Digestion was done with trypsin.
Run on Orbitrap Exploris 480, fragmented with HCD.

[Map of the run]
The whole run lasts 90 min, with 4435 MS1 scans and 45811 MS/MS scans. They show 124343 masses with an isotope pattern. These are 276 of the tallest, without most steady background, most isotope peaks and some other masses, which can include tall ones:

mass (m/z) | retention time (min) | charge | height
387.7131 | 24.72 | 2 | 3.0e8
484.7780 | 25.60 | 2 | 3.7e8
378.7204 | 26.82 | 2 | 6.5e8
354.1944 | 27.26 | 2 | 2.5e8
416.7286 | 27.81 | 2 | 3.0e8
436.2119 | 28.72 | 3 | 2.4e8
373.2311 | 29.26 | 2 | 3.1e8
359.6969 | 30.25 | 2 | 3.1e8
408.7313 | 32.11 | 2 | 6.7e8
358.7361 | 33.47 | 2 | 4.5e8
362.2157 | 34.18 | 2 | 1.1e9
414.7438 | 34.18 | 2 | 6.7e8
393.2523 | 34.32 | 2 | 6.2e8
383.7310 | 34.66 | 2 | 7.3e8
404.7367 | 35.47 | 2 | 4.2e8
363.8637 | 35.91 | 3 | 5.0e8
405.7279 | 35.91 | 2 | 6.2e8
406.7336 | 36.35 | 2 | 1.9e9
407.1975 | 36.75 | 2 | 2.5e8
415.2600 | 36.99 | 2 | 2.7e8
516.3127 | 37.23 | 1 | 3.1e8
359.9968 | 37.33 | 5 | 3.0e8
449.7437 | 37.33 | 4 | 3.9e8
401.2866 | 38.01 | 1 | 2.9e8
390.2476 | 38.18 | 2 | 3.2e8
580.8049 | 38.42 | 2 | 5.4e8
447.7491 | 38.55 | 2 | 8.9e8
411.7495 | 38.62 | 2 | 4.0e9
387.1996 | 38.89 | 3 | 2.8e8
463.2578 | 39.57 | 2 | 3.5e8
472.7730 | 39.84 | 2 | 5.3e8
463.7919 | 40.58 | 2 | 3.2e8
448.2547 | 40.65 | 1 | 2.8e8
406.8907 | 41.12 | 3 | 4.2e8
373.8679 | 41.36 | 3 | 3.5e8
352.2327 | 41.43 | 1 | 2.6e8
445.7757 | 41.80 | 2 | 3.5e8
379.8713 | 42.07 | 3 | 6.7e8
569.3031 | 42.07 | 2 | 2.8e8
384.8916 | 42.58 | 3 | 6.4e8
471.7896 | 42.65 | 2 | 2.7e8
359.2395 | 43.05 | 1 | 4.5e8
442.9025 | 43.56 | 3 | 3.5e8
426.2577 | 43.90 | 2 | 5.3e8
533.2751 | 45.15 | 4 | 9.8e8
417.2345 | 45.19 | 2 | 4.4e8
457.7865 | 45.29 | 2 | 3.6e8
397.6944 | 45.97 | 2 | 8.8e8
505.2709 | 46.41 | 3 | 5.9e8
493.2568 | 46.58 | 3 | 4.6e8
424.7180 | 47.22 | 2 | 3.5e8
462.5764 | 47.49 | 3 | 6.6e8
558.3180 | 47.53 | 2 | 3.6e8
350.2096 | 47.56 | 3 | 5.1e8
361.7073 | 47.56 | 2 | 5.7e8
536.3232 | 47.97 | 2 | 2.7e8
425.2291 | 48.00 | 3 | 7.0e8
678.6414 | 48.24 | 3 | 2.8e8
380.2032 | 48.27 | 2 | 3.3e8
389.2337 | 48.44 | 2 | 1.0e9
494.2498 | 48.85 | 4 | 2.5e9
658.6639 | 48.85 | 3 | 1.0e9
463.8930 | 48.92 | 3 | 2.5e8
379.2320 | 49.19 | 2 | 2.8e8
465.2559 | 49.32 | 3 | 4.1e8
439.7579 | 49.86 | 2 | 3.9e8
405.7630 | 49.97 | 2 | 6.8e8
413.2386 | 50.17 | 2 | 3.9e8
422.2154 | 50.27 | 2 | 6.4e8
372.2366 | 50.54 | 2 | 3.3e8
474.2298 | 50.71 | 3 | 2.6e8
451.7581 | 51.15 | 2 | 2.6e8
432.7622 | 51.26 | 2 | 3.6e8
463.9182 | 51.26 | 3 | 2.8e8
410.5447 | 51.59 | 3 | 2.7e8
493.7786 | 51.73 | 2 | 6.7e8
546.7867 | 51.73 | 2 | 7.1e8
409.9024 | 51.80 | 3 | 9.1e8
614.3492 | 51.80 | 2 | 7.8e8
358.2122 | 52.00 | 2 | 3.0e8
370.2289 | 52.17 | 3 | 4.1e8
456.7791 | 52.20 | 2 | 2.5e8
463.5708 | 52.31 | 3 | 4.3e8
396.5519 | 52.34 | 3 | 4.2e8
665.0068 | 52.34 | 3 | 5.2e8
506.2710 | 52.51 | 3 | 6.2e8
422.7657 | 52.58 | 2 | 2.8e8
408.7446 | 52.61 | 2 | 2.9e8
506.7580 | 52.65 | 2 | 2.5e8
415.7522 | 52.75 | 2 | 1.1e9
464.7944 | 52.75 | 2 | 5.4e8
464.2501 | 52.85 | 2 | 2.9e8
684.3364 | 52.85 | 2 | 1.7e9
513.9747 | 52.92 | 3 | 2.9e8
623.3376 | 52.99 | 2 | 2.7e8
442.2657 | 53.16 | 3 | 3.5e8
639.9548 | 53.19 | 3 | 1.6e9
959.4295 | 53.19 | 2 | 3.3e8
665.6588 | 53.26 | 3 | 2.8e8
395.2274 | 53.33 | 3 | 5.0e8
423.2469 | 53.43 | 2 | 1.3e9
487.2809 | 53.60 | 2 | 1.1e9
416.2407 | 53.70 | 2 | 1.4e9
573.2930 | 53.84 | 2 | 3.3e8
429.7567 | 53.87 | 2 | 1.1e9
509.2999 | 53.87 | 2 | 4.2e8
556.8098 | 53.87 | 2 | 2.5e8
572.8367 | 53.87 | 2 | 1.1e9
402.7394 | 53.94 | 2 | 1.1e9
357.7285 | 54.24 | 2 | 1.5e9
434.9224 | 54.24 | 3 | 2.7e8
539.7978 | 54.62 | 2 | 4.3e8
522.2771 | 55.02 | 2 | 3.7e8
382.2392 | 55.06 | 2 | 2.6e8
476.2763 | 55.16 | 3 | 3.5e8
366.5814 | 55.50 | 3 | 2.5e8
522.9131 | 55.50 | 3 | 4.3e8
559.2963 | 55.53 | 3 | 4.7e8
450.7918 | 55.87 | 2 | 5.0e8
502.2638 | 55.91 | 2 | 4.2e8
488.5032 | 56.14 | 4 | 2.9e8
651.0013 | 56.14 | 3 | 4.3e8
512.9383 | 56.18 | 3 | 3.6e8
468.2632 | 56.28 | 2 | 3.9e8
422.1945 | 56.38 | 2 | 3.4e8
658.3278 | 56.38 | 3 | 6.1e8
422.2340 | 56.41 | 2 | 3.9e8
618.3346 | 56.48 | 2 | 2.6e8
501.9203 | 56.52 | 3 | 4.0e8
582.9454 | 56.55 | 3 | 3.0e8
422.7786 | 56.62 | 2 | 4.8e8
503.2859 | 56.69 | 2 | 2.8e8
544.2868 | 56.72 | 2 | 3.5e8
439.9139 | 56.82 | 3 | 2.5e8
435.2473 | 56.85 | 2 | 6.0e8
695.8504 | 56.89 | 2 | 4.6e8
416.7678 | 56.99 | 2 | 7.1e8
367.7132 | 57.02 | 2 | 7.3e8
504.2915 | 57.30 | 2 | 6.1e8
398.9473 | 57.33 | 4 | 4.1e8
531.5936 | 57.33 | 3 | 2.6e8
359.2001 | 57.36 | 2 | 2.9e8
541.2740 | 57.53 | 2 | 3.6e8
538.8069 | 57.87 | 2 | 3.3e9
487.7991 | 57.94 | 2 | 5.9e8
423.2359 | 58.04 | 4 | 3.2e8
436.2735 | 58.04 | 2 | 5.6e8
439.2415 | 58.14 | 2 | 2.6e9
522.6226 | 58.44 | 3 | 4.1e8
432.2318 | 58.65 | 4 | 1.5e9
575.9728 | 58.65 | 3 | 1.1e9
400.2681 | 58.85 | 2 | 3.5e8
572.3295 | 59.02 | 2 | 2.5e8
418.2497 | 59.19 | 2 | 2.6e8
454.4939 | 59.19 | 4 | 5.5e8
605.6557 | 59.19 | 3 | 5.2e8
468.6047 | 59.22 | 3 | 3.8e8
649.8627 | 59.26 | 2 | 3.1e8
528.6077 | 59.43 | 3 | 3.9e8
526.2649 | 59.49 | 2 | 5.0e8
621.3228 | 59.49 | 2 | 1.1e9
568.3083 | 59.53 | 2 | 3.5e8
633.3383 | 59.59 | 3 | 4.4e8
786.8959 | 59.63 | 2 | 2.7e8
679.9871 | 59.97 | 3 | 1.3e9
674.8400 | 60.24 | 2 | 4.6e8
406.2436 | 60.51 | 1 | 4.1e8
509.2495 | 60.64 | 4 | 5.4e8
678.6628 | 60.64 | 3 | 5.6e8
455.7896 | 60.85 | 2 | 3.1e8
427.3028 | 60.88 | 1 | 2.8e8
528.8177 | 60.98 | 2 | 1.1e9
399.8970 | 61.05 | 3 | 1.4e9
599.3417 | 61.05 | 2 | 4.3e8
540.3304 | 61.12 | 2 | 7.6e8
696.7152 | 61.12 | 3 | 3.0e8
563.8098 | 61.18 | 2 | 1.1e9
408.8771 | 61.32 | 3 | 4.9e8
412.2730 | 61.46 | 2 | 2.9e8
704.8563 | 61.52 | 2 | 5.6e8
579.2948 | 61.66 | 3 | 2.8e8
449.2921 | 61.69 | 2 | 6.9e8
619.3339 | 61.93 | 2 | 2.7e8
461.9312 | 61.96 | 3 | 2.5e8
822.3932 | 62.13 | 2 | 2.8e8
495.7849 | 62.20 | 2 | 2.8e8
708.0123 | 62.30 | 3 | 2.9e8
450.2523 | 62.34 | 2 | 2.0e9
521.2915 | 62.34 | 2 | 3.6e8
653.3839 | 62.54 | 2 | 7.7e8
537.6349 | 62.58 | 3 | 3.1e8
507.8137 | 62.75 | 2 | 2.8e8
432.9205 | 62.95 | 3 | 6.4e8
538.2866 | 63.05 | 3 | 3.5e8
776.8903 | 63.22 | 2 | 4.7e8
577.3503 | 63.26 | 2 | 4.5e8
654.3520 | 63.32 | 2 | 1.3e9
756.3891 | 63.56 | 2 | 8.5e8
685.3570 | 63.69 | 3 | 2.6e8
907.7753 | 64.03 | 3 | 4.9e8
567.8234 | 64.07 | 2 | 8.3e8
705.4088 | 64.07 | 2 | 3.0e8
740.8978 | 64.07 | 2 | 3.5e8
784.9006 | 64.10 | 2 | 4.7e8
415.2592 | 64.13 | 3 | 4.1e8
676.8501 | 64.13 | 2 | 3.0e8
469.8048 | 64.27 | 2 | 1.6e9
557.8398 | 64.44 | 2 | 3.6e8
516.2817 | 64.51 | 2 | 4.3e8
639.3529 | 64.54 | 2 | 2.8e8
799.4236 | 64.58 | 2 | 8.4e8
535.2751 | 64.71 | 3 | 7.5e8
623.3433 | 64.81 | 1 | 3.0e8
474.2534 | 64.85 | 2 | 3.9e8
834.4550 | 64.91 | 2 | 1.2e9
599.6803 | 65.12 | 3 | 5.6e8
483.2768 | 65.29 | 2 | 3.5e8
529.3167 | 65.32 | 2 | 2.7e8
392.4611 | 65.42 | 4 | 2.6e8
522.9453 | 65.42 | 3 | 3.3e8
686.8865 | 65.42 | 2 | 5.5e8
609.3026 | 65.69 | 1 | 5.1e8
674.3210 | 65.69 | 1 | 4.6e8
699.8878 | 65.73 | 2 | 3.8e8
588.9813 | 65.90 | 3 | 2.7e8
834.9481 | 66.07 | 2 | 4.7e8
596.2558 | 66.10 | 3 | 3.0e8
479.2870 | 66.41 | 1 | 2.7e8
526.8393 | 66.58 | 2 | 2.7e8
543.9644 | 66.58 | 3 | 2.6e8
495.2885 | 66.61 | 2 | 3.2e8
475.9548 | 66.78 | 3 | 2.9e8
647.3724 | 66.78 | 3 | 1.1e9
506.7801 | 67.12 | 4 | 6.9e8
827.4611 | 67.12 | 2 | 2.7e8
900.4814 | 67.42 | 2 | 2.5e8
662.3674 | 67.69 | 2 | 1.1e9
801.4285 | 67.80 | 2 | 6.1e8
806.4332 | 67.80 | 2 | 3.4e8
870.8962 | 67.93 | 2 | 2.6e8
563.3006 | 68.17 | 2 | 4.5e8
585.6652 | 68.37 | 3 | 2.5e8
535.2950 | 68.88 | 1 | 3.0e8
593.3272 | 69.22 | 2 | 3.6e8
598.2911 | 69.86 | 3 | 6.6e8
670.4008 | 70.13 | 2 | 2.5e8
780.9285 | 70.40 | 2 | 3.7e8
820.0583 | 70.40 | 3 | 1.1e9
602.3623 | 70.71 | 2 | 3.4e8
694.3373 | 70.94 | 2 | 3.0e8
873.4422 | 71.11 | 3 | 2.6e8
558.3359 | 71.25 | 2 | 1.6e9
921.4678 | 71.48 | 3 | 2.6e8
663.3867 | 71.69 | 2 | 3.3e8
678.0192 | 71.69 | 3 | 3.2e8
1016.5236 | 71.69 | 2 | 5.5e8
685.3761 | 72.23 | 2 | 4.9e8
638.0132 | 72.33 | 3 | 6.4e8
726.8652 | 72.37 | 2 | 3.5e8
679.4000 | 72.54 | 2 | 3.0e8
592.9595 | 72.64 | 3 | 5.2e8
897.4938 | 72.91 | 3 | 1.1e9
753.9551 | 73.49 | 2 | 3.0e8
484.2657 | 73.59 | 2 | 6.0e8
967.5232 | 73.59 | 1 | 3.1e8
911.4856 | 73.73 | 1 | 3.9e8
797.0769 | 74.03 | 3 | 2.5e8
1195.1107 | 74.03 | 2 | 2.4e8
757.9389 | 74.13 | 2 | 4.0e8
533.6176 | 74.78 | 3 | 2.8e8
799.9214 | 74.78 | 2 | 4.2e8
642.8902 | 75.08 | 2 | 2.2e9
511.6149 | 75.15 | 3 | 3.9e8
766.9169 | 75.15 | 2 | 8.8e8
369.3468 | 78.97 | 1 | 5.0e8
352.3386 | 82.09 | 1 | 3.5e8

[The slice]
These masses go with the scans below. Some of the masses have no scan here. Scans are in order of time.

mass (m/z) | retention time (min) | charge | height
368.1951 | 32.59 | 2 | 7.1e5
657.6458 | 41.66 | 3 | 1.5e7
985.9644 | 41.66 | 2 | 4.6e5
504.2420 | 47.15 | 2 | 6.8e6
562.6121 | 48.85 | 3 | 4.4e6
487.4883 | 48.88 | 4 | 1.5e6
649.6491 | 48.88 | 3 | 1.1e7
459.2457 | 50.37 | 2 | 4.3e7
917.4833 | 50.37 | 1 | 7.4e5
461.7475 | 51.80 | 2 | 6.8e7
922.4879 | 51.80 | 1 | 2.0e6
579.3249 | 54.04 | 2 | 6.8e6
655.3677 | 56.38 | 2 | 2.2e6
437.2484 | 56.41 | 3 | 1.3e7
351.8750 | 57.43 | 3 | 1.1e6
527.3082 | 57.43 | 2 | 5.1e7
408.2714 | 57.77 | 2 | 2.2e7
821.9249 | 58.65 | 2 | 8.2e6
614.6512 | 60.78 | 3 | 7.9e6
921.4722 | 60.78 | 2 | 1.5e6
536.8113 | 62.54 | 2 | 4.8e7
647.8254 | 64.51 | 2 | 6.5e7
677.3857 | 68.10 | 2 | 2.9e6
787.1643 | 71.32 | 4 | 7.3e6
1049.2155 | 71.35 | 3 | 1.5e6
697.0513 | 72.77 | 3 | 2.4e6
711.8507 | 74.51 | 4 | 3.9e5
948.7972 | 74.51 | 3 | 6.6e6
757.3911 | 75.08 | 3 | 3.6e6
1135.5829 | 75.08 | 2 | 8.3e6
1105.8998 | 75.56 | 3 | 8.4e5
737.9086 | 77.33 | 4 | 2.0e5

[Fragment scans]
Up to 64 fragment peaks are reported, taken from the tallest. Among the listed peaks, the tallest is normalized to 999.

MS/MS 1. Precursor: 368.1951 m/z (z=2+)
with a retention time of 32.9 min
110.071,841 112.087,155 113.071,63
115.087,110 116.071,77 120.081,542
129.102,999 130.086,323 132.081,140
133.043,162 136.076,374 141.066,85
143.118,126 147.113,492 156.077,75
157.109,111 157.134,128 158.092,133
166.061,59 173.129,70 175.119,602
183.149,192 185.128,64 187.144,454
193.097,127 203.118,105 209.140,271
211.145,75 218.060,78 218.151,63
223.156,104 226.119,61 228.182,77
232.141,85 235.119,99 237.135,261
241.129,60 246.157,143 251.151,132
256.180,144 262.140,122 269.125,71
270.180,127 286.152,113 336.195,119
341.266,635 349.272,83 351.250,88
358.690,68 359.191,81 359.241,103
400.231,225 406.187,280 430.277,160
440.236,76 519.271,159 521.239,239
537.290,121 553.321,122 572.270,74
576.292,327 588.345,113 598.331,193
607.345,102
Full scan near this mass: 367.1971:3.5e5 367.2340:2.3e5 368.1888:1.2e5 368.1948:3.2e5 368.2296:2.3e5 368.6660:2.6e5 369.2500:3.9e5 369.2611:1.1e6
Proposed peptide: M[Oxidation]GTALAR
Reliability: highly likely, 90%
Interpreted peaks: 175.119 y1 | 430.277 y4 | 112.087 R-NH3 immonium | 246.157 y2 | 158.092 y1-NH3 | 336.195 p-CH4SO^2 | 588.345 y6 | 157.109 y1-H2O | 359.241 y3 | 141.066 b2-CH4SO | 359.191 p-H2O^2

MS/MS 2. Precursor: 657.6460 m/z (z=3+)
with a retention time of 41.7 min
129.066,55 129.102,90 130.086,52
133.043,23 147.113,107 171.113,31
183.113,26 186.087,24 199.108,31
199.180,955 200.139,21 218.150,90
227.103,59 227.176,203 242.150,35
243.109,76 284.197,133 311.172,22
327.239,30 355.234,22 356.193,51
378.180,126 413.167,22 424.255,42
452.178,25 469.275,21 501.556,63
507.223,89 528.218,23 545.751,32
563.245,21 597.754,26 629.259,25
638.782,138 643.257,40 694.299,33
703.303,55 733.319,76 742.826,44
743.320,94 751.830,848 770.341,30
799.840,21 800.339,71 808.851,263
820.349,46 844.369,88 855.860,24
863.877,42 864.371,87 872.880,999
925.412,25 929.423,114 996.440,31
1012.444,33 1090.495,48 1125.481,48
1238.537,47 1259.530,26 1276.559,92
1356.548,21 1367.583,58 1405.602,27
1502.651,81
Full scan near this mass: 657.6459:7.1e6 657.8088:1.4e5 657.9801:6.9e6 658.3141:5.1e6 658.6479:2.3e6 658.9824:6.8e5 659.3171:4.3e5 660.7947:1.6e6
Proposed peptide: LIGANPEGENRSPEEC[Carbamidomethyl]AK
Reliability: almost certain, 99%
Interpreted peaks: 872.880 y16^2 | 199.180 a2 | 751.830 y13^2 | 808.851 y14^2 | 227.176 b2 | 638.782 y11^2 | 284.197 b3 | 378.180 y3 | 929.423 y17^2 | 147.113 y1 | 743.320 y13-NH3^2 | 1276.559 y11 | 129.102 y1-H2O | 218.150 y2 | 507.223 y4 | 844.369 y15^2 | 864.371 y16-NH3^2 | 1502.651 y13 | 733.319 y6 | 243.109 int. GAN | 800.339 y14-NH3^2 | 227.103 int. PE | 703.303 y12^2 | 129.066 int. GA | 130.086 y1-NH3 | 356.193 int. IGAN | 1090.495 y9 | 820.349 y7 | 742.826 y13-H2O^2 | 863.877 y16-H2O^2 | 242.150 int. IGA | 694.299 y12-H2O^2 | 545.751 y9^2 | 171.113 int. IG | 199.108 int. PE-CO | 327.239 a4 | 1405.602 y12 | 1259.530 y11-NH3 | 186.087 int. AN | 133.043 C(cam) immonium | 355.234 b4 | 413.167 int. PEGE | 799.840 y14-H2O^2 | 563.245 y15^3 | 200.139 y2-H2O | 469.275 b5

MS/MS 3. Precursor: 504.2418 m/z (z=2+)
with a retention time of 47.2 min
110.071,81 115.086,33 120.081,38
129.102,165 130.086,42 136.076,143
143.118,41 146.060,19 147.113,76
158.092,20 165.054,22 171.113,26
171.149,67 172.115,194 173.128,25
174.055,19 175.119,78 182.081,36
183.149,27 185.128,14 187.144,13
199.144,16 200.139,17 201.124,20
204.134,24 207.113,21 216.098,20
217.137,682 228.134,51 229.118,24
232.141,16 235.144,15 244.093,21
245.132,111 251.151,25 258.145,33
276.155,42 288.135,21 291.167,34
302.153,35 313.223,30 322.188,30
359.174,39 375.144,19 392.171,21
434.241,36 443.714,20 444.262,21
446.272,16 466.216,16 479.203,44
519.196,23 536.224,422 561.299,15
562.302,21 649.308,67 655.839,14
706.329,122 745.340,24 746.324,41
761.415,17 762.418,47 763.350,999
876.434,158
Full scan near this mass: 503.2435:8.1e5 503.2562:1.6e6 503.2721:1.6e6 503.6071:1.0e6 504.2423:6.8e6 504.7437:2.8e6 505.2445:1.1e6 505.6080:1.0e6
Proposed peptide: MLGGLGSC[Carbamidomethyl]GR
Reliability: about even, 50%
Not ruled out: MLGGIGSC[Carbamidomethyl]GR (about even, 50%)
Interpreted peaks, assuming the first: 763.350 y8 | 217.137 a2 | 536.224 y5 | 876.434 y9 | 706.329 y7 | 245.132 b2 | 175.119 y1 | 649.308 y6 | 228.134 int. LGG | 479.203 y4 | 143.118 int. LG-CO | 746.324 y8-NH3 | 359.174 b4 | 302.153 b3 | 258.145 int. LGS | 171.113 int. LG | 745.340 y8-H2O | 519.196 y5-NH3 | 392.171 y3 | 158.092 y1-NH3 | 375.144 y3-NH3 | 232.141 y2

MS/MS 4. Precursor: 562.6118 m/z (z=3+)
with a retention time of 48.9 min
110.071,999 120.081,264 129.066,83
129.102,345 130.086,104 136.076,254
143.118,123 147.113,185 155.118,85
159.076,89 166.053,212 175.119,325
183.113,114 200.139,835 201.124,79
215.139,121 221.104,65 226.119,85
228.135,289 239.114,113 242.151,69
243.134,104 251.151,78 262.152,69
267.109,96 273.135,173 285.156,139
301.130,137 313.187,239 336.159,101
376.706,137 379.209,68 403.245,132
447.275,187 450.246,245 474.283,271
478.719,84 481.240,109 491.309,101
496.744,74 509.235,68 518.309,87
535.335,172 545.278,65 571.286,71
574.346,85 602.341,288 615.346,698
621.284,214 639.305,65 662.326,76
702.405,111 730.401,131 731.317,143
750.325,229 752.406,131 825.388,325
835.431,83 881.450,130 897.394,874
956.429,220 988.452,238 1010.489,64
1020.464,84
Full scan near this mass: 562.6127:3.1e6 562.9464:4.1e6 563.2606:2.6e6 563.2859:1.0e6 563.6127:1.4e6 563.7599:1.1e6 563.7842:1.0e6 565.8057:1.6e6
Proposed peptide: RFVAQQPQC[Carbamidomethyl]GFGYK
Reliability: almost certain, 99%
Interpreted peaks: 129.102 y1-H2O | 602.341 b5 | 474.283 b4 | 120.081 F immonium | 136.076 Y immonium | 956.429 y8 | 147.113 y1 | 731.317 y6 | 403.245 b3 | 730.401 b6 | 702.405 a6 | 130.086 y1-NH3 | 574.346 a5 | 478.719 y8^2 | 571.286 y5

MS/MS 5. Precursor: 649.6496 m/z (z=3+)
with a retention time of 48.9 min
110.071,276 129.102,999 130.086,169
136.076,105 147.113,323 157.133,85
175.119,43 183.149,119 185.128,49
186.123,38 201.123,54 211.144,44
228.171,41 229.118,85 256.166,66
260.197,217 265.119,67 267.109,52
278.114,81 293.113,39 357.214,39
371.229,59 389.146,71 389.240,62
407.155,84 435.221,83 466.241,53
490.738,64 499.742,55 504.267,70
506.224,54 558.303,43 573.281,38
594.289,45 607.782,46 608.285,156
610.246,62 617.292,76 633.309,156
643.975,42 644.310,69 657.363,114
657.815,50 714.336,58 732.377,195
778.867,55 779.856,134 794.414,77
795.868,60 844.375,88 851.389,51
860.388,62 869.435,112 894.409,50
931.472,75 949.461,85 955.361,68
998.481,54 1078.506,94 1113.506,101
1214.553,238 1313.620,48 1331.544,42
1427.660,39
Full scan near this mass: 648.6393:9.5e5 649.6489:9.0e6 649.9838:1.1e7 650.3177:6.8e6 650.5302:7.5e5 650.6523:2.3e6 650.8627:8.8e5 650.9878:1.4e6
Proposed peptide: KVEYNVTDEHVEDELK
Reliability: almost certain, 99%
Interpreted peaks: 129.102 y1-H2O | 147.113 y1 | 110.071 H immonium | 1214.553 y10 | 260.197 y2 | 732.377 y6 | 130.086 y1-NH3 | 633.309 y5 | 608.285 b10^2 | 779.856 b13^2 | 869.435 y7 | 136.076 Y immonium | 1113.506 y9 | 1078.506 b9 | 844.375 b14^2 | 229.118 int. VE | 949.461 b8 | 407.155 int. EYN | 435.221 y7^2 | 278.114 int. YN | 617.292 b5-NH3 | 389.146 int. EYN-H2O | 504.267 y4 | 644.310 p-NH3^3 iso1 | 265.119 int. EY-CO | 490.738 y8-H2O^2 | 860.388 y14^2 | 389.240 y3 | 795.868 y13^2 | 371.229 y3-H2O | 714.336 y12^2 | 499.742 y8^2 | 201.123 int. VT | 998.481 y8 | 506.224 int. VEYN | 267.109 int. EH | 851.389 y14-H2O^2 | 657.815 b11^2 | 1313.620 y11 | 607.782 y10^2 | 211.144 b2-NH3 | 643.975 p-NH3^3 | 228.171 b2 | 293.113 int. EY | 1427.660 y12 | 357.214 b3

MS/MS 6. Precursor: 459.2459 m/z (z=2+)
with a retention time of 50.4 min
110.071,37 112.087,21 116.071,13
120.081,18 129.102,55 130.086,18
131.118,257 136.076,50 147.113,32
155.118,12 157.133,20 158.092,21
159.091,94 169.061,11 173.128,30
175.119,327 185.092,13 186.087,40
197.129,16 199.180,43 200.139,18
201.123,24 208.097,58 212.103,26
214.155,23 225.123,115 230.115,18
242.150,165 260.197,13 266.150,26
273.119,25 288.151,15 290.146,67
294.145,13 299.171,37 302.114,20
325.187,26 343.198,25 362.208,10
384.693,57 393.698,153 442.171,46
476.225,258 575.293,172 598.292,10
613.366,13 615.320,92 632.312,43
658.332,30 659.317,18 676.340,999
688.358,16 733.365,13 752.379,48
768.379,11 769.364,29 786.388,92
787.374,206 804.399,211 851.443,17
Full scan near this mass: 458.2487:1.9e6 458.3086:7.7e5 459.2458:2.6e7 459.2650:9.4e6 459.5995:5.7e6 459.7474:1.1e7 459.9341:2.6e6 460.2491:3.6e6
Proposed peptide: IQTVWDR
Reliability: almost certain, 99%
Interpreted peaks: 676.340 y5 | 175.119 y1 | 476.225 y3 | 804.399 y6 | 787.374 y6-NH3 | 575.293 y4 | 242.150 b2 | 393.698 y6-H2O^2 | 225.123 b2-NH3 | 159.091 W immonium | 786.388 y6-H2O | 290.146 y2 | 658.332 y5-H2O | 173.128 int. TV-CO | 212.103 int. QT-H2O | 325.187 b3-H2O | 343.198 b3 | 273.119 y2-NH3 | 201.123 int. TV | 214.155 a2 | 158.092 y1-NH3 | 112.087 R-NH3 immonium | 302.114 int. WD | 230.115 int. QT | 659.317 y5-NH3 | 288.151 y4^2

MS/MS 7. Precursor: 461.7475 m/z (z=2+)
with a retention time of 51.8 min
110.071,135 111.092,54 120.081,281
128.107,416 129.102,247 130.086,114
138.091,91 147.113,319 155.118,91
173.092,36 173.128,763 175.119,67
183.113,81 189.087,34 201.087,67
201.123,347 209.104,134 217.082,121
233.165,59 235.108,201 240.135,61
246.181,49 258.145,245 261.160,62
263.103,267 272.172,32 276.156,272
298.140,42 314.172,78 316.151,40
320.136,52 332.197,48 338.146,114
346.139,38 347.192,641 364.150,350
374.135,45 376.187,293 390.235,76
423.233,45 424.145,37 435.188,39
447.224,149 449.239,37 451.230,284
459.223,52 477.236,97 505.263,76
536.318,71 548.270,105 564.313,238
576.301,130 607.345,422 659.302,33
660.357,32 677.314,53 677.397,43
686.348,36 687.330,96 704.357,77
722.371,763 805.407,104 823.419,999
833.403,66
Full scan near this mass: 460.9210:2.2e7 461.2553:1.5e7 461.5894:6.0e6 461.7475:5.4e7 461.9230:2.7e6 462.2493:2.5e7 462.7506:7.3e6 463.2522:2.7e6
Proposed peptide: VTDFLAEK
Reliability: almost certain, 99%
Interpreted peaks: 823.419 y7 | 173.128 a2 | 722.371 y6 | 347.192 y3 | 607.345 y5 | 364.150 int. TDF | 201.123 b2 | 147.113 y1 | 376.187 int. DFL | 120.081 F immonium | 276.156 y2 | 263.103 int. DF | 129.102 y1-H2O | 258.145 y2-H2O | 235.108 int. DF-CO | 447.224 int. DFLA | 576.301 b5 | 217.082 int. TD | 130.086 y1-NH3 | 805.407 y7-H2O | 477.236 int. TDFL | 183.113 b2-H2O | 314.172 int. LAE | 704.357 y6-H2O | 201.087 int. AE | 261.160 int. FL | 233.165 int. FL-CO | 332.197 int. FLA | 298.140 b3-H2O | 316.151 b3 | 346.139 int. TDF-H2O | 173.092 int. AE-CO | 189.087 int. TD-CO
Further peaks fit a co-eluting peptide: HAELLLQADGSVK [z=3] - 209.104 b2 | 246.181 y2 | 338.146 b3 | 390.235 y4 | 451.230 b4 | 505.263 y5 | 564.313 b5 | 677.397 b6

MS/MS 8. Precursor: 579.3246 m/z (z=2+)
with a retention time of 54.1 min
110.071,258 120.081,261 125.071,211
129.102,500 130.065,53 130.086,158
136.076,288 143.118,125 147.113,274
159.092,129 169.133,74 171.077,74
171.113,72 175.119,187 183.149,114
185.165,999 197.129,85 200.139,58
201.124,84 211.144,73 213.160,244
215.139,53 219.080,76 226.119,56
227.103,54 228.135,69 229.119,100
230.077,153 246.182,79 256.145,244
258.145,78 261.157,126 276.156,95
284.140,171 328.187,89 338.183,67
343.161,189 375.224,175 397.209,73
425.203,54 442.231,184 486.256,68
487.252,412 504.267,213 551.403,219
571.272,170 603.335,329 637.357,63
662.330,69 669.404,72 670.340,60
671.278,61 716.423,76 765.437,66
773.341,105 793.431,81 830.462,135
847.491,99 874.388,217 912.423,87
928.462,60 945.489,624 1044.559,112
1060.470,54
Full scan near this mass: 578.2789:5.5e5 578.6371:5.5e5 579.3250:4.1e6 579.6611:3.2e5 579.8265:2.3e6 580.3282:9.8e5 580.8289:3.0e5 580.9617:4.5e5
Proposed peptide: LVDNIVEVEK
Reliability: almost certain, 99%
Interpreted peaks: 185.165 a2 | 945.489 y8 | 129.102 y1-H2O | 603.335 y5 | 147.113 y1 | 213.160 b2 | 504.267 y4 | 343.161 int. DNI | 442.231 b4 | 375.224 y3 | 130.086 y1-NH3 | 230.077 int. DN | 830.462 y7 | 1044.559 y9 | 229.119 int. VE | 276.156 y2 | 328.187 b3 | 201.124 int. VE-CO | 258.145 y2-H2O | 716.423 y6 | 228.135 int. NI | 486.256 y4-H2O | 637.357 b6-NH3 | 928.462 y8-NH3 | 200.139 int. NI-CO | 425.203 b4-NH3

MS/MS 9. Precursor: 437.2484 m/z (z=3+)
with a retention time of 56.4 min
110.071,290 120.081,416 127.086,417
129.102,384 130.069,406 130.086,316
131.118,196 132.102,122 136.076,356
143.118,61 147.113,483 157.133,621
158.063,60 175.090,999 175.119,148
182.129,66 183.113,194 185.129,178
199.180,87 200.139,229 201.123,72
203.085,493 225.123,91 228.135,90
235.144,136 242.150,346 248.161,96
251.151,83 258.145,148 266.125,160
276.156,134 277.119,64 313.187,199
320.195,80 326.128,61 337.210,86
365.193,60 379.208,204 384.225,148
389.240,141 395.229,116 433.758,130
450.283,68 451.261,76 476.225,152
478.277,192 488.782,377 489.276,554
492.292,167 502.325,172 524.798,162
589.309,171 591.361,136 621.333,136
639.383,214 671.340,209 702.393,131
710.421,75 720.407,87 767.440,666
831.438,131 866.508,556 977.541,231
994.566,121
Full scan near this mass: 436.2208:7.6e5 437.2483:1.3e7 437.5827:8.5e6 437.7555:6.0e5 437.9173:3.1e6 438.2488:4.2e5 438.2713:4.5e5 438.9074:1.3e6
Proposed peptide: MAIQVGAHLLEK
Reliability: almost certain, 99%
Interpreted peaks: 175.090 a2 | 767.440 y7 | 157.133 int. AI-CO | 866.508 y8 | 489.276 y9-NH3^2 | 203.085 b2 | 147.113 y1 | 130.069 y2-NH3^2 | 129.102 y1-H2O | 488.782 y9-H2O^2 | 242.150 int. IQ | 130.086 y1-NH3 | 110.071 H immonium | 977.541 y9-NH3 | 200.139 int. QV-CO | 639.383 y5 | 379.208 int. GAHL | 313.187 int. AIQ | 185.129 int. AI | 502.325 y4 | 266.125 int. GAH | 384.225 y7^2 | 258.145 y2-H2O | 389.240 y3 | 276.156 y2 | 433.758 y8^2 | 994.566 y9 | 228.135 int. QV | 251.151 int. HL | 320.195 y5^2 | 710.421 y6 | 365.193 int. VGAH

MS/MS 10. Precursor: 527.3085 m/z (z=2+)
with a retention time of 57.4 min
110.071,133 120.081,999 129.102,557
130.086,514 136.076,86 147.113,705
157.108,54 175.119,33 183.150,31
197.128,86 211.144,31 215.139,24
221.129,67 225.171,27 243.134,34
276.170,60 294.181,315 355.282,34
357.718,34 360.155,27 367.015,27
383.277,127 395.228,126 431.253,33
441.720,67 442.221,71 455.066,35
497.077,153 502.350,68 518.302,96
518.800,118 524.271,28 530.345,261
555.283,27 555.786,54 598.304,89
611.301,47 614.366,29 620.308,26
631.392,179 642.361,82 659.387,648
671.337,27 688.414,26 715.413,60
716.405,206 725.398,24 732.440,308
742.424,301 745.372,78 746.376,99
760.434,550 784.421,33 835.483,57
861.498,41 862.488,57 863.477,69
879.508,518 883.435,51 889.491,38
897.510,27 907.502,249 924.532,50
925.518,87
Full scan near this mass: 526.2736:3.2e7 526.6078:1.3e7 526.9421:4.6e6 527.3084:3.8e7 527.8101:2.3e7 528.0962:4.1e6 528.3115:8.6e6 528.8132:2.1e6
Proposed peptide: RLLFETFK
Reliability: almost certain, 99%
Interpreted peaks: 120.081 F immonium | 147.113 y1 | 659.387 b5 | 129.102 y1-H2O | 760.434 b6 | 879.508 a7 | 130.086 y1-NH3 | 294.181 y2 | 732.440 a6 | 742.424 b6-H2O | 530.345 b4 | 907.502 b7 | 631.392 a5 | 383.277 b3 | 395.228 y3 | 518.800 p-NH3^2 | 518.302 p-H2O^2 | 642.361 b5-NH3 | 502.350 a4 | 276.170 y2-H2O | 889.491 b7-H2O | 355.282 a3 | 784.421 y6 | 524.271 y4 | 671.337 y5 | 897.510 y7

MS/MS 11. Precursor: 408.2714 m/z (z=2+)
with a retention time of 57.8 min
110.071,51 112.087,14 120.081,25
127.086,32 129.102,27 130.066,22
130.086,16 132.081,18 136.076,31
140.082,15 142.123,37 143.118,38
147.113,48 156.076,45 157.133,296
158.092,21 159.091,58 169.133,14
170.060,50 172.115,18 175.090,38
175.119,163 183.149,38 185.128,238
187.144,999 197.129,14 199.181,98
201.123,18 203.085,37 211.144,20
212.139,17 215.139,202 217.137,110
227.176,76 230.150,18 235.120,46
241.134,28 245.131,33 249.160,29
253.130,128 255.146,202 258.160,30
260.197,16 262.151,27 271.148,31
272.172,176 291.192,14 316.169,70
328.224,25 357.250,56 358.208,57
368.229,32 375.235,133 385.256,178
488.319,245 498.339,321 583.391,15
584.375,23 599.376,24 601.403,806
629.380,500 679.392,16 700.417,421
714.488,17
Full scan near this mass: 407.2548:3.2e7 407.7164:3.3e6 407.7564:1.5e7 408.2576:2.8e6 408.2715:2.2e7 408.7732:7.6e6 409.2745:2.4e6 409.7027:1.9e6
Proposed peptide: TILILSR
Reliability: almost certain, 98%
Interpreted peaks: 187.144 a2 | 601.403 y5 | 488.319 y4 | 215.139 b2 | 175.119 y1 | 375.235 y3 | 199.181 int. IL-CO | 227.176 int. IL | 358.208 y3-NH3 | 262.151 y2 | 328.224 b3 | 584.375 y5-NH3 | 158.092 y1-NH3 | 201.123 int. LS | 714.488 y6 | 583.391 y5-H2O | 197.129 b2-H2O | 112.087 R-NH3 immonium
Further peaks fit a co-eluting peptide: IAMIIPR [z=2] - 185.128 b2 | 272.172 y2 | 316.169 b3 | 385.256 y3 | 498.339 y4 | 629.380 y5 | 700.417 y6

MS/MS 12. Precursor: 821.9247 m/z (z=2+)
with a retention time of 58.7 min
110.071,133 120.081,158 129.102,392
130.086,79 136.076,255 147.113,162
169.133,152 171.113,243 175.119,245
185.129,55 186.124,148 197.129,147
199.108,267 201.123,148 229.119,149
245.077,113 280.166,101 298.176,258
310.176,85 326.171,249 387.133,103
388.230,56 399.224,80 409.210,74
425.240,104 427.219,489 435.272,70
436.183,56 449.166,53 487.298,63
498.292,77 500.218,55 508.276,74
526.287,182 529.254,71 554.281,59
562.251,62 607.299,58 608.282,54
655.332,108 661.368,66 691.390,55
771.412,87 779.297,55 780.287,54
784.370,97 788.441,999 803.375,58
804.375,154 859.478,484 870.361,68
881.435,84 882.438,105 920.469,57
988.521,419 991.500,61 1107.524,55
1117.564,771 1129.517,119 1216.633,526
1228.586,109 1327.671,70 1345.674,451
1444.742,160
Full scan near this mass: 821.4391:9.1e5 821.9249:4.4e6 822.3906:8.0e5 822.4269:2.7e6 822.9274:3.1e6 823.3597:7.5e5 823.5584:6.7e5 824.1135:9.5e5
Proposed peptide: TPVEVEEAPGFVVNR
Reliability: almost certain, 99%
Interpreted peaks: 788.441 y7 | 1117.564 y10 | 1216.633 y11 | 427.219 b4 | 859.478 y8 | 1345.674 y12 | 988.521 y9 | 199.108 b2 | 298.176 b3 | 326.171 int. PVE | 175.119 y1 | 171.113 a2 | 526.287 b5 | 1444.742 y13 | 120.081 F immonium | 169.133 int. PV-CO | 229.119 int. VE | 201.123 int. VE-CO | 197.129 int. PV | 655.332 b6 | 425.240 int. PVEV | 280.166 b3-H2O | 784.370 b7 | 399.224 a4 | 498.292 a5 | 409.210 b4-H2O | 508.276 b5-H2O | 1327.671 y12-H2O | 487.298 y4 | 554.281 int. PVEVE | 388.230 y3 | 691.390 y6

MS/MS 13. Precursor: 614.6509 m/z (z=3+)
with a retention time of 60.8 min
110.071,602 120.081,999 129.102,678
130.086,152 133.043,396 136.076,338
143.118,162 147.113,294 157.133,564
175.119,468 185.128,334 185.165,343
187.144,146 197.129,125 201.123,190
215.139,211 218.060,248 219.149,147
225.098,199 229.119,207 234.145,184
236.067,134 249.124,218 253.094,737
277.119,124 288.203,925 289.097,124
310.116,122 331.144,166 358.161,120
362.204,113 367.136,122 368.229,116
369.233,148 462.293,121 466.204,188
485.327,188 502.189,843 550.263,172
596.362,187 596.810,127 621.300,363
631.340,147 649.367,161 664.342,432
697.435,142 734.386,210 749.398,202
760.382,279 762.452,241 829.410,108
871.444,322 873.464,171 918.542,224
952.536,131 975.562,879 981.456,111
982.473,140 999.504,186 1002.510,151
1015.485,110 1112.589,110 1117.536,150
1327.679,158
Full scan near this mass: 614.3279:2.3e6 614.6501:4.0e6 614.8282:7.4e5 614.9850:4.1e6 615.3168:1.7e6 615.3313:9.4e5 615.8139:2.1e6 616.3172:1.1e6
Proposed peptide: IAC[Carbamidomethyl]GISGAIQHLAGMGSAK
Reliability: almost certain, 99%
Interpreted peaks: 129.102 y1-H2O | 110.071 H immonium | 157.133 a2 | 664.342 y14^2 | 133.043 C(cam) immonium | 621.300 y7 | 185.128 b2 | 871.444 y9 | 147.113 y1 | 760.382 b16-H2O^2 | 734.386 y8 | 749.398 y16^2 | 201.123 y2-NH3 | 999.504 y10 | 550.263 y6 | 331.144 int. C[Carbamidomethyl]GI | 1327.679 y14 | 130.086 y1-NH3 | 982.473 y10-NH3 | 289.097 int. AC[Carbamidomethyl]G | 362.204 y4 | 1112.589 y11 | 829.410 y17^2

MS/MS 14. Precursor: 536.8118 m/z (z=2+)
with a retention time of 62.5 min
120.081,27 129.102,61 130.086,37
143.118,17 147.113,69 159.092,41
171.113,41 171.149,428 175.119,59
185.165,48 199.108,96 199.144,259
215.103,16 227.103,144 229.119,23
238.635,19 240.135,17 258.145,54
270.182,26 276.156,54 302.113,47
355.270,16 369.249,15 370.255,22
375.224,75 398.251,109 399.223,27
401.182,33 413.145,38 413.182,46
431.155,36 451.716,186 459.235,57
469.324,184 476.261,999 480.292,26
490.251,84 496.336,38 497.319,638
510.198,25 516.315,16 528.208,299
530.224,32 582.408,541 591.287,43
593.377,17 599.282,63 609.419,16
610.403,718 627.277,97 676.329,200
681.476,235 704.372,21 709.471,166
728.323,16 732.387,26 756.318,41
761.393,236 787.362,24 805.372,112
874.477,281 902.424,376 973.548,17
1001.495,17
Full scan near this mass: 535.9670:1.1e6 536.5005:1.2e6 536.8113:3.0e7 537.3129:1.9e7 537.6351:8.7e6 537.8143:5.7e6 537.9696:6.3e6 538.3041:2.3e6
Proposed peptide: VVLGLDPGFR
Reliability: almost certain, 99%
Interpreted peaks: 476.261 y4 | 171.149 a2 | 874.477 y8 | 199.144 b2 | 761.393 y7 | 175.119 y1 | 459.235 y4-NH3 | 591.287 y5 | 399.223 int. LGLD | 120.081 F immonium | 270.182 int. VLG | 704.372 y6 | 973.548 y9 | 369.249 b4
Further peaks fit a co-eluting peptide: RGIAVIVPEWDVEK [z=3] - 147.113 y1 | 276.156 y2 | 375.224 y3 | 398.251 b4 | 490.251 y4 | 497.319 b5 | 610.403 b6 | 676.329 y5 | 709.471 b7 | 805.372 y6 | 902.424 y7 | 1001.495 y8

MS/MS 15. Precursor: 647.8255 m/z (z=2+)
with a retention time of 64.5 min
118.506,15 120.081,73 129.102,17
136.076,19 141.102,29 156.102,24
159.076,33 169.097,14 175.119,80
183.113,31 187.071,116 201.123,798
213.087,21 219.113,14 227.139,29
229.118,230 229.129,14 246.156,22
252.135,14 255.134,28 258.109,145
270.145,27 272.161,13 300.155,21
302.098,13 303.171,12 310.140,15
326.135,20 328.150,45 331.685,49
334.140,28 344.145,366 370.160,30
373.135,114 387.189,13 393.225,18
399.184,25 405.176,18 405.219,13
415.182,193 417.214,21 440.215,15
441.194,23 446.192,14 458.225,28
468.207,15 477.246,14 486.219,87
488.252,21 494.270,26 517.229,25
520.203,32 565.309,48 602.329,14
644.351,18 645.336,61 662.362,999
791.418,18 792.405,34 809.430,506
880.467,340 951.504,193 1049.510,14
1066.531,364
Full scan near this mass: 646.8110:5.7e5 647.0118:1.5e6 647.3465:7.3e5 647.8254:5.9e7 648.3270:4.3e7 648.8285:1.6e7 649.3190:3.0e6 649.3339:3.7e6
Proposed peptide: DIDAAFPATFAR
Reliability: almost certain, 99%
Interpreted peaks: 662.362 y6 | 201.123 a2 | 809.430 y7 | 344.145 b3 | 1066.531 y10 | 880.467 y8 | 229.118 b2 | 415.182 b4 | 951.504 y9 | 258.109 int. DAA | 187.071 int. DA | 486.219 b5 | 175.119 y1 | 120.081 F immonium | 645.336 y6-NH3 | 331.685 y6^2 | 565.309 y5 | 792.405 y7-NH3 | 159.076 int. DA-CO | 141.102 int. PA-CO | 458.225 a5 | 270.145 int. PAT | 494.270 y4 | 246.156 y2 | 417.214 int. FPAT | 300.155 int. IDA | 488.252 int. PATFA | 326.135 b3-H2O | 791.418 y7-H2O | 644.351 y6-H2O | 393.225 y3 | 405.176 int. DAAF | 468.207 b5-H2O | 229.129 y2-NH3 | 219.113 int. AF | 252.135 int. PAT-H2O | 169.097 int. PA | 477.246 y4-NH3 | 387.189 a4 | 405.219 y7^2

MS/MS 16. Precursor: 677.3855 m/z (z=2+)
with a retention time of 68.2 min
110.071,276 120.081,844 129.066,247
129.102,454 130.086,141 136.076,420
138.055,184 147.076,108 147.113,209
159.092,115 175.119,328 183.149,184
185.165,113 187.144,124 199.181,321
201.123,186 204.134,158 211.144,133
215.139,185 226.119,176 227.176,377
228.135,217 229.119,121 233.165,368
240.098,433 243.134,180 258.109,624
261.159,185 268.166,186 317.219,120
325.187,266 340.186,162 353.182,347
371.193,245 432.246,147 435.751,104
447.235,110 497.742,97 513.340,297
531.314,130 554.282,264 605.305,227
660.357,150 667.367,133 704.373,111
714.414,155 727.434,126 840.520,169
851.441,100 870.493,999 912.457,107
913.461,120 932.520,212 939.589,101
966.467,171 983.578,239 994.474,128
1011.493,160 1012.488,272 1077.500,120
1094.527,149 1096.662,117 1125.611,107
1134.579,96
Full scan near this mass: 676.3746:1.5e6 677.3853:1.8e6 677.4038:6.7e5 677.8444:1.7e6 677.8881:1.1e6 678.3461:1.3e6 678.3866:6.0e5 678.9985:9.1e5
Proposed peptide: EQILPIQ[Deamidated]VDLGK
Reliability: almost certain, 99%
Interpreted peaks: 870.493 y8 | 258.109 b2 | 129.102 y1-H2O | 240.098 b2-H2O | 353.182 b3-H2O | 554.282 int. PIQ[Deamidated]VD | 371.193 b3 | 983.578 y9 | 147.113 y1 | 340.186 int. PIQ[Deamidated] | 204.134 y2 | 660.357 y6 | 432.246 y4 | 130.086 y1-NH3 | 667.367 int. PIQ[Deamidated]VDL | 531.314 y5 | 317.219 y3 | 1096.662 y10 | 435.751 y8^2

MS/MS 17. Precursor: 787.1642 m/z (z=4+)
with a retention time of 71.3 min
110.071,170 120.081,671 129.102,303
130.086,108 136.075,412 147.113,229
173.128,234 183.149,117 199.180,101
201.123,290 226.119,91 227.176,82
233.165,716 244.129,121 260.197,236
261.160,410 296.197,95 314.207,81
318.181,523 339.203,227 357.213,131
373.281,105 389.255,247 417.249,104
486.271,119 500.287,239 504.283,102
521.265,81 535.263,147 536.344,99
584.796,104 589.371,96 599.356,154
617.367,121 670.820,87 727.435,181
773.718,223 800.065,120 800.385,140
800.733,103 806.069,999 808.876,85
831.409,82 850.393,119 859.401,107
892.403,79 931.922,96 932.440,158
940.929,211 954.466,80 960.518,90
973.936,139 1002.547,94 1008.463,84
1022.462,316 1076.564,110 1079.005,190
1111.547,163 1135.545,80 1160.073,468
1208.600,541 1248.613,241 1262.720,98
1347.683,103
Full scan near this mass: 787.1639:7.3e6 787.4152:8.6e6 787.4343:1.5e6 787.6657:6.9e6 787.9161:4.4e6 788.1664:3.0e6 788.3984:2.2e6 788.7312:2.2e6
Proposed peptide: LFGVSIIPPGGSIGQHTHVGDFETYYILK
Reliability: almost certain, 99%
Interpreted peaks: 806.069 y22^3 | 233.165 a2 | 120.081 F immonium | 1208.600 y22^2 | 318.181 b3 | 1160.073 y21^2 | 136.075 Y immonium | 261.160 b2 | 129.102 y1-H2O | 201.123 int. SI | 389.255 a4 | 1248.613 y10 | 260.197 y2 | 173.128 int. SI-CO | 147.113 y1 | 773.718 y21^3 | 110.071 H immonium | 1111.547 y20^2 | 599.356 b6-H2O | 357.213 int. GVSI | 244.129 int. GVS | 617.367 b6 | 486.271 b5-H2O | 1076.564 y8 | 130.086 y1-NH3 | 373.281 y3 | 417.249 b4 | 1347.683 y11 | 504.283 b5 | 199.180 int. II-CO | 536.344 y4 | 589.371 a6 | 296.197 int. SII-H2O | 226.119 int. GVS-H2O | 227.176 int. II | 314.207 int. SII | 954.466 y16^2

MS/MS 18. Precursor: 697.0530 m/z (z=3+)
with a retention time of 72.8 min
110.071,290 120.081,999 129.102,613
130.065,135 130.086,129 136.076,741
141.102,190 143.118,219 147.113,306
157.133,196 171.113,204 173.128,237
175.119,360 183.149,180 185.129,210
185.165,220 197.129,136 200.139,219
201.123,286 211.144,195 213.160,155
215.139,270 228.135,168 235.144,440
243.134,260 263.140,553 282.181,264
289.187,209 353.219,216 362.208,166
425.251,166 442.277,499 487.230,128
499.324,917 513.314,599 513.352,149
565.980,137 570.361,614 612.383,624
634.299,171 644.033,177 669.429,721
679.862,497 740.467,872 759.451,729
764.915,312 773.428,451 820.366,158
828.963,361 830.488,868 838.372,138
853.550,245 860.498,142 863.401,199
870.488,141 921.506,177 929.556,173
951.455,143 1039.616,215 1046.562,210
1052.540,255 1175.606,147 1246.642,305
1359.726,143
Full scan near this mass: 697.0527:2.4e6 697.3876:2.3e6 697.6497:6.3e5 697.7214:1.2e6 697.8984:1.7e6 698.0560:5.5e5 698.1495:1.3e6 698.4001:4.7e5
Proposed peptide: VYVANGVSC[Carbamidomethyl]VDALAVAPLAAK at M+1
Reliability: more likely than not, 70%
Not ruled out: VYVAN[Deamidated]GVSC[Carbamidomethyl]VDALAVAPLAAK (less likely, 20%)
Interpreted peaks, assuming the first: 499.324 y5 | 740.467 y8 | 136.076 Y immonium | 669.429 y7 | 570.361 y6 | 129.102 y1-H2O | 263.140 b2 | 235.144 a2 | 147.113 y1 | 201.123 y2-NH3 | 282.181 int. APL | 853.550 y9 | 200.139 y2-H2O | 353.219 int. APLA | 1039.616 y11 | 289.187 y3 | 362.208 b3 | 130.086 y1-NH3

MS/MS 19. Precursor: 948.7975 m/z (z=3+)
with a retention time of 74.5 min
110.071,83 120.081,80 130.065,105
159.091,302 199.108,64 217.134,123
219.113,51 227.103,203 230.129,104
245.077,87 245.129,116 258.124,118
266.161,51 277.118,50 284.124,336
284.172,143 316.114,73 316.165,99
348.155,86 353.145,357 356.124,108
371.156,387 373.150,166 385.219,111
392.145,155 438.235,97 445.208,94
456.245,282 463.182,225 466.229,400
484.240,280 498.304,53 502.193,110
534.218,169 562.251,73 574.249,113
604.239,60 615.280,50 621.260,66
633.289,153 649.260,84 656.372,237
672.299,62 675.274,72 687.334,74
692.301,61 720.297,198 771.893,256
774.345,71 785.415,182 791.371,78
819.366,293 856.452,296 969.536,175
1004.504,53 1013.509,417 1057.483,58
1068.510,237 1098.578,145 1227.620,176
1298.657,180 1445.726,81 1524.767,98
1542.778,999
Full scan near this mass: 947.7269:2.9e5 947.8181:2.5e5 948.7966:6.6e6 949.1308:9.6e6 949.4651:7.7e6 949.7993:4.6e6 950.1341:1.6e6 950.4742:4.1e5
Proposed peptide: WADEFAVPEGSIPFAEELAEGTLTHK
Reliability: almost certain, 99%
Interpreted peaks: 1542.778 y14 | 1013.509 y19^2 | 371.156 int. PEGS | 284.124 int. PEG | 159.091 W immonium | 856.452 y8 | 819.366 b7 | 484.240 int. PEGSI | 771.893 y14^2 | 656.372 y6 | 463.182 int. ADEF | 227.103 int. PE | 720.297 b6 | 785.415 y7 | 1298.657 y12 | 1227.620 y11 | 969.536 y9 | 373.150 b3 | 392.145 int. DEF | 1098.578 y10 | 284.172 y2 | 217.134 int. PF-CO | 258.124 b2 | 245.129 int. PF | 574.249 int. PFAEE | 385.219 y3 | 502.193 b4 | 230.129 a2 | 316.165 int. PFA | 1524.767 y14-H2O | 445.208 int. PFAE | 245.077 int. DE | 348.155 int. EFA | 649.260 b5 | 110.071 H immonium | 1445.726 y13 | 120.081 F immonium | 791.371 a7 | 687.334 int. PFAEEL | 316.114 int. ADE | 199.108 int. PE-CO | 692.301 a6 | 498.304 y4 | 1004.504 y19-H2O^2 | 219.113 int. FA | 266.161 y2-H2O | 277.118 int. EF

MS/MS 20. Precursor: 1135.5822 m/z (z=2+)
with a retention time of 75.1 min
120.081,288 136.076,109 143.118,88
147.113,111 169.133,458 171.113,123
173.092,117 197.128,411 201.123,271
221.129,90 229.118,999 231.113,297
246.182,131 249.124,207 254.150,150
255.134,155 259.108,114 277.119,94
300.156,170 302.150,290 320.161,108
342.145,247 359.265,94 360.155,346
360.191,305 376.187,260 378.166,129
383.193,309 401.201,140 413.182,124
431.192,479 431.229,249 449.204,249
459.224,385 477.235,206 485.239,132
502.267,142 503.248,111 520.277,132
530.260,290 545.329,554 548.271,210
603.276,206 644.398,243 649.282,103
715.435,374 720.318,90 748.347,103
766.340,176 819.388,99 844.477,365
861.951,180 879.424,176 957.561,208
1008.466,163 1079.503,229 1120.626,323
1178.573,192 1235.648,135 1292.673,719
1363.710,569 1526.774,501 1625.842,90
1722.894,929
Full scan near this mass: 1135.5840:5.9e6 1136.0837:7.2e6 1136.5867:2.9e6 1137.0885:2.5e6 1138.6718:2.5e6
Proposed peptide: VEFTAPVYAGDYIEAVGEIVK
Reliability: almost certain, 99%
Interpreted peaks: 229.118 b2 | 1722.894 y16 | 1292.673 y12 | 1363.710 y13 | 545.329 y5 | 1526.774 y14 | 169.133 int. PV-CO | 197.128 int. PV | 459.224 b4-H2O | 715.435 y7 | 844.477 y8 | 360.155 int. EFT-H2O | 1120.626 y10 | 360.191 int. PVY | 231.113 int. FT-H2O | 530.260 b5-H2O | 302.150 int. FTA-H2O | 120.081 F immonium | 201.123 a2 | 376.187 b3 | 449.204 int. EFTA | 431.229 int. APVY | 644.398 y6 | 548.271 b5 | 957.561 y9 | 249.124 int. FT | 603.276 int. PVYAGD | 477.235 b4 | 861.951 y16^2 | 300.156 int. EAV | 1235.648 y11 | 520.277 a5 | 246.182 y2 | 378.166 int. EFT | 171.113 int. AV | 173.092 int. TA | 259.108 int. EF-H2O | 147.113 y1 | 136.076 Y immonium | 320.161 int. FTA | 359.265 y3 | 277.119 int. EF | 1625.842 y15 | 221.129 int. FT-CO | 143.118 int. AV-CO

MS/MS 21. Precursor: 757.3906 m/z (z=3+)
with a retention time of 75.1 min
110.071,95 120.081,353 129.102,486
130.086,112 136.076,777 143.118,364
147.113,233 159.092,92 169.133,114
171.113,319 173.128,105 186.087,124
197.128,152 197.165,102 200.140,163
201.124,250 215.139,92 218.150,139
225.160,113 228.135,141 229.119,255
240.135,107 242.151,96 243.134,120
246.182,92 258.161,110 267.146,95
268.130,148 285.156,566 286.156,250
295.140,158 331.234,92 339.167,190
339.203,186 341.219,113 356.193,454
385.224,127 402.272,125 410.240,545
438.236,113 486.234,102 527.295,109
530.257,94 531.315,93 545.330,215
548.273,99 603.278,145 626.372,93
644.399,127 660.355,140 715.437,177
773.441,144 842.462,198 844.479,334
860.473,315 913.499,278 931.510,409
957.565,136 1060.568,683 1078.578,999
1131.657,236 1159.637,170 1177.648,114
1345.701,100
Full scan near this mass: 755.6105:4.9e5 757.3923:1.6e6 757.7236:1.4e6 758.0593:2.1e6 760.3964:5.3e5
Same neutral mass as scan 20, in a different charge state and at about the same time. Recurring here: scan 20's b5, y1, y2, y5, y6, y7, y8 and y9.
Proposed peptide: VEFTAPVYAGDYIEAVGEIVK
Reliability: highly likely, 90%
Interpreted peaks: 136.076 Y immonium | 129.102 y1-H2O | 120.081 F immonium | 844.479 y8 | 229.119 b2 | 201.124 a2 | 147.113 y1 | 545.330 y5 | 715.437 y7 | 603.278 int. PVYAGD | 228.135 int. AVG | 957.565 y9 | 644.399 y6 | 130.086 y1-NH3 | 1345.701 y13-H2O | 548.273 b5 | 530.257 b5-H2O | 246.182 y2

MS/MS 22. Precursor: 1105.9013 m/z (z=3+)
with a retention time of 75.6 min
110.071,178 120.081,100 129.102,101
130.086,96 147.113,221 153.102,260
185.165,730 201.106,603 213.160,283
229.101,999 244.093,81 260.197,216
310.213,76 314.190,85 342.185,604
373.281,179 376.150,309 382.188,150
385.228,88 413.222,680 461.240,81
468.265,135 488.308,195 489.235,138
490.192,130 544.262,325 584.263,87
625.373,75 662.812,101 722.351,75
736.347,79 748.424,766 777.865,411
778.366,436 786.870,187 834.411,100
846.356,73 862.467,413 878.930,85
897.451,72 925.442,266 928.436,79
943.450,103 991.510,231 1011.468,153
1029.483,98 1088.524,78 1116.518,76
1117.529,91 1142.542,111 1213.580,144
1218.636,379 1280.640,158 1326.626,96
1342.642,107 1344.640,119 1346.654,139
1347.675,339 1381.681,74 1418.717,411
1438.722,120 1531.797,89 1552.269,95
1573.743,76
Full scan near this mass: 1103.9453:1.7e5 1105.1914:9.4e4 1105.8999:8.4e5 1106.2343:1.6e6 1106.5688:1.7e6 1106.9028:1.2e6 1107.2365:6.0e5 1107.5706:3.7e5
Proposed peptide: IVPMIAMPFHPSNTFTIAELNENPYDILK
Reliability: almost certain, 99%
Interpreted peaks: 748.424 y6 | 185.165 a2 | 413.222 int. PMIA | 342.185 int. PMI | 862.467 y7 | 1418.717 y12 | 1218.636 y10 | 1347.675 y11 | 544.262 int. PMIAM | 376.150 int. PYD | 213.160 b2 | 991.510 y8 | 147.113 y1 | 260.197 y2 | 488.308 y4 | 373.281 y3 | 110.071 H immonium | 1280.640 y22^2 | 382.188 int. PFH | 489.235 int. PYDI | 490.192 int. NPYD | 129.102 y1-H2O | 120.081 F immonium | 130.086 y1-NH3 | 1552.269 y27^2 | 1531.797 y13 | 1088.524 y9-NH3 | 310.213 b3 | 625.373 b6 | 1381.681 y24^2

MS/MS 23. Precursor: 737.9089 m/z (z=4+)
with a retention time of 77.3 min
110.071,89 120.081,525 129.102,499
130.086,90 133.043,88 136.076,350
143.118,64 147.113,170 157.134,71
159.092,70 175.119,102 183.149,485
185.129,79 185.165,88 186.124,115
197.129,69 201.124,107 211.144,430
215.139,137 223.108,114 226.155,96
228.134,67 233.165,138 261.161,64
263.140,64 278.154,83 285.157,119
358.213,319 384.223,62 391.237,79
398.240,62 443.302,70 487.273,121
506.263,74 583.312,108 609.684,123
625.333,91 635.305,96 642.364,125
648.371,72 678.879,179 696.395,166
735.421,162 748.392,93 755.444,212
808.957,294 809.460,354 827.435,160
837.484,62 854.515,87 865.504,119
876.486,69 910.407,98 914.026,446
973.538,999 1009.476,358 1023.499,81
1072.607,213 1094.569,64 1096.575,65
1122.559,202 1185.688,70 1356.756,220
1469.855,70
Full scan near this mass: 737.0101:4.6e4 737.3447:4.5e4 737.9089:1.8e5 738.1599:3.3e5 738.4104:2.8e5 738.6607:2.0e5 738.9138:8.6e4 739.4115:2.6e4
Proposed peptide: GKIVSYGSC[Carbamidomethyl]GLPLFLGNLVPKIEDLMK
Reliability: almost certain, 99%
Interpreted peaks: 973.538 y8 | 120.081 F immonium | 129.102 y1-H2O | 183.149 int. LP-CO | 914.026 y16^2 | 211.144 int. LP | 1009.476 b10 | 809.460 y14^2 iso1 | 136.076 Y immonium | 358.213 int. PLF | 808.957 y14^2 | 1356.756 y12 | 1072.607 y9 | 1122.559 b11 | 678.879 y12^2 | 147.113 y1 | 696.395 int. PKIEDL | 735.421 y13^2 | 233.165 int. LF-CO | 642.364 int. PLFLGN | 609.684 y16^3 | 487.273 y8^2 | 285.157 int. LGN | 865.504 y15^2 | 186.124 b2 | 583.312 int. PKIED | 226.155 int. PK | 635.305 y5 | 748.392 y6 | 130.086 y1-NH3 | 133.043 C(cam) immonium | 278.154 y2 | 391.237 y3 | 506.263 y4 | 648.371 b6 | 1185.688 y10 | 876.486 y7 | 197.129 int. VP | 228.134 int. NL | 1094.569 a11 | 261.161 int. LF | 398.240 int. LGNL | 384.223 int. GNLV

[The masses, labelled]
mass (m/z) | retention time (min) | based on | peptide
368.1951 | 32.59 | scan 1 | M[Oxidation]GTALAR
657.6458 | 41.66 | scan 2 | LIGANPEGENRSPEEC[Carbamidomethyl]AK
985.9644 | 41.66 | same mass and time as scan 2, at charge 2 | LIGANPEGENRSPEEC[Carbamidomethyl]AK
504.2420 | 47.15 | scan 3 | MLGGLGSC[Carbamidomethyl]GR (I or L uncertain)
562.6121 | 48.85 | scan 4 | RFVAQQPQC[Carbamidomethyl]GFGYK
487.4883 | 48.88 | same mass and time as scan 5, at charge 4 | KVEYNVTDEHVEDELK
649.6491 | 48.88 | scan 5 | KVEYNVTDEHVEDELK
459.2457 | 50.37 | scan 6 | IQTVWDR
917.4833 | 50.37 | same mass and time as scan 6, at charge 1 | IQTVWDR
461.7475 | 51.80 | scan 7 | VTDFLAEK
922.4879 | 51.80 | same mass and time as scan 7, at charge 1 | VTDFLAEK
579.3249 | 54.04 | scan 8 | LVDNIVEVEK
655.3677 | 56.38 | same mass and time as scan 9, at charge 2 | MAIQVGAHLLEK
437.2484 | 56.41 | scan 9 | MAIQVGAHLLEK
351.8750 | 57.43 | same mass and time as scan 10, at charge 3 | RLLFETFK
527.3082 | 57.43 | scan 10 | RLLFETFK
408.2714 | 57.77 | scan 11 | TILILSR
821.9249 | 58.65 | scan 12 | TPVEVEEAPGFVVNR
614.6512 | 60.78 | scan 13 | IAC[Carbamidomethyl]GISGAIQHLAGMGSAK
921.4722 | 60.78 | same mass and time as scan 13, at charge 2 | IAC[Carbamidomethyl]GISGAIQHLAGMGSAK
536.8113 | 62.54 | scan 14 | VVLGLDPGFR
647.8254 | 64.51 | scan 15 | DIDAAFPATFAR
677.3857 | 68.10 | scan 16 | EQILPIQ[Deamidated]VDLGK
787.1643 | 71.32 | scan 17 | LFGVSIIPPGGSIGQHTHVGDFETYYILK
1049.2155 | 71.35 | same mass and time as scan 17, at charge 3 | LFGVSIIPPGGSIGQHTHVGDFETYYILK
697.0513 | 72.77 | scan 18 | VYVANGVSC[Carbamidomethyl]VDALAVAPLAAK at M+1 (uncertain)
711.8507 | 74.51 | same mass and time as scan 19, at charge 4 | WADEFAVPEGSIPFAEELAEGTLTHK
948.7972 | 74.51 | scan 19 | WADEFAVPEGSIPFAEELAEGTLTHK
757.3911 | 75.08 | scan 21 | VEFTAPVYAGDYIEAVGEIVK
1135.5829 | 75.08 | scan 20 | VEFTAPVYAGDYIEAVGEIVK
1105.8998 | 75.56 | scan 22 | IVPMIAMPFHPSNTFTIAELNENPYDILK
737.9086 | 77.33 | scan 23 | GKIVSYGSC[Carbamidomethyl]GLPLFLGNLVPKIEDLMK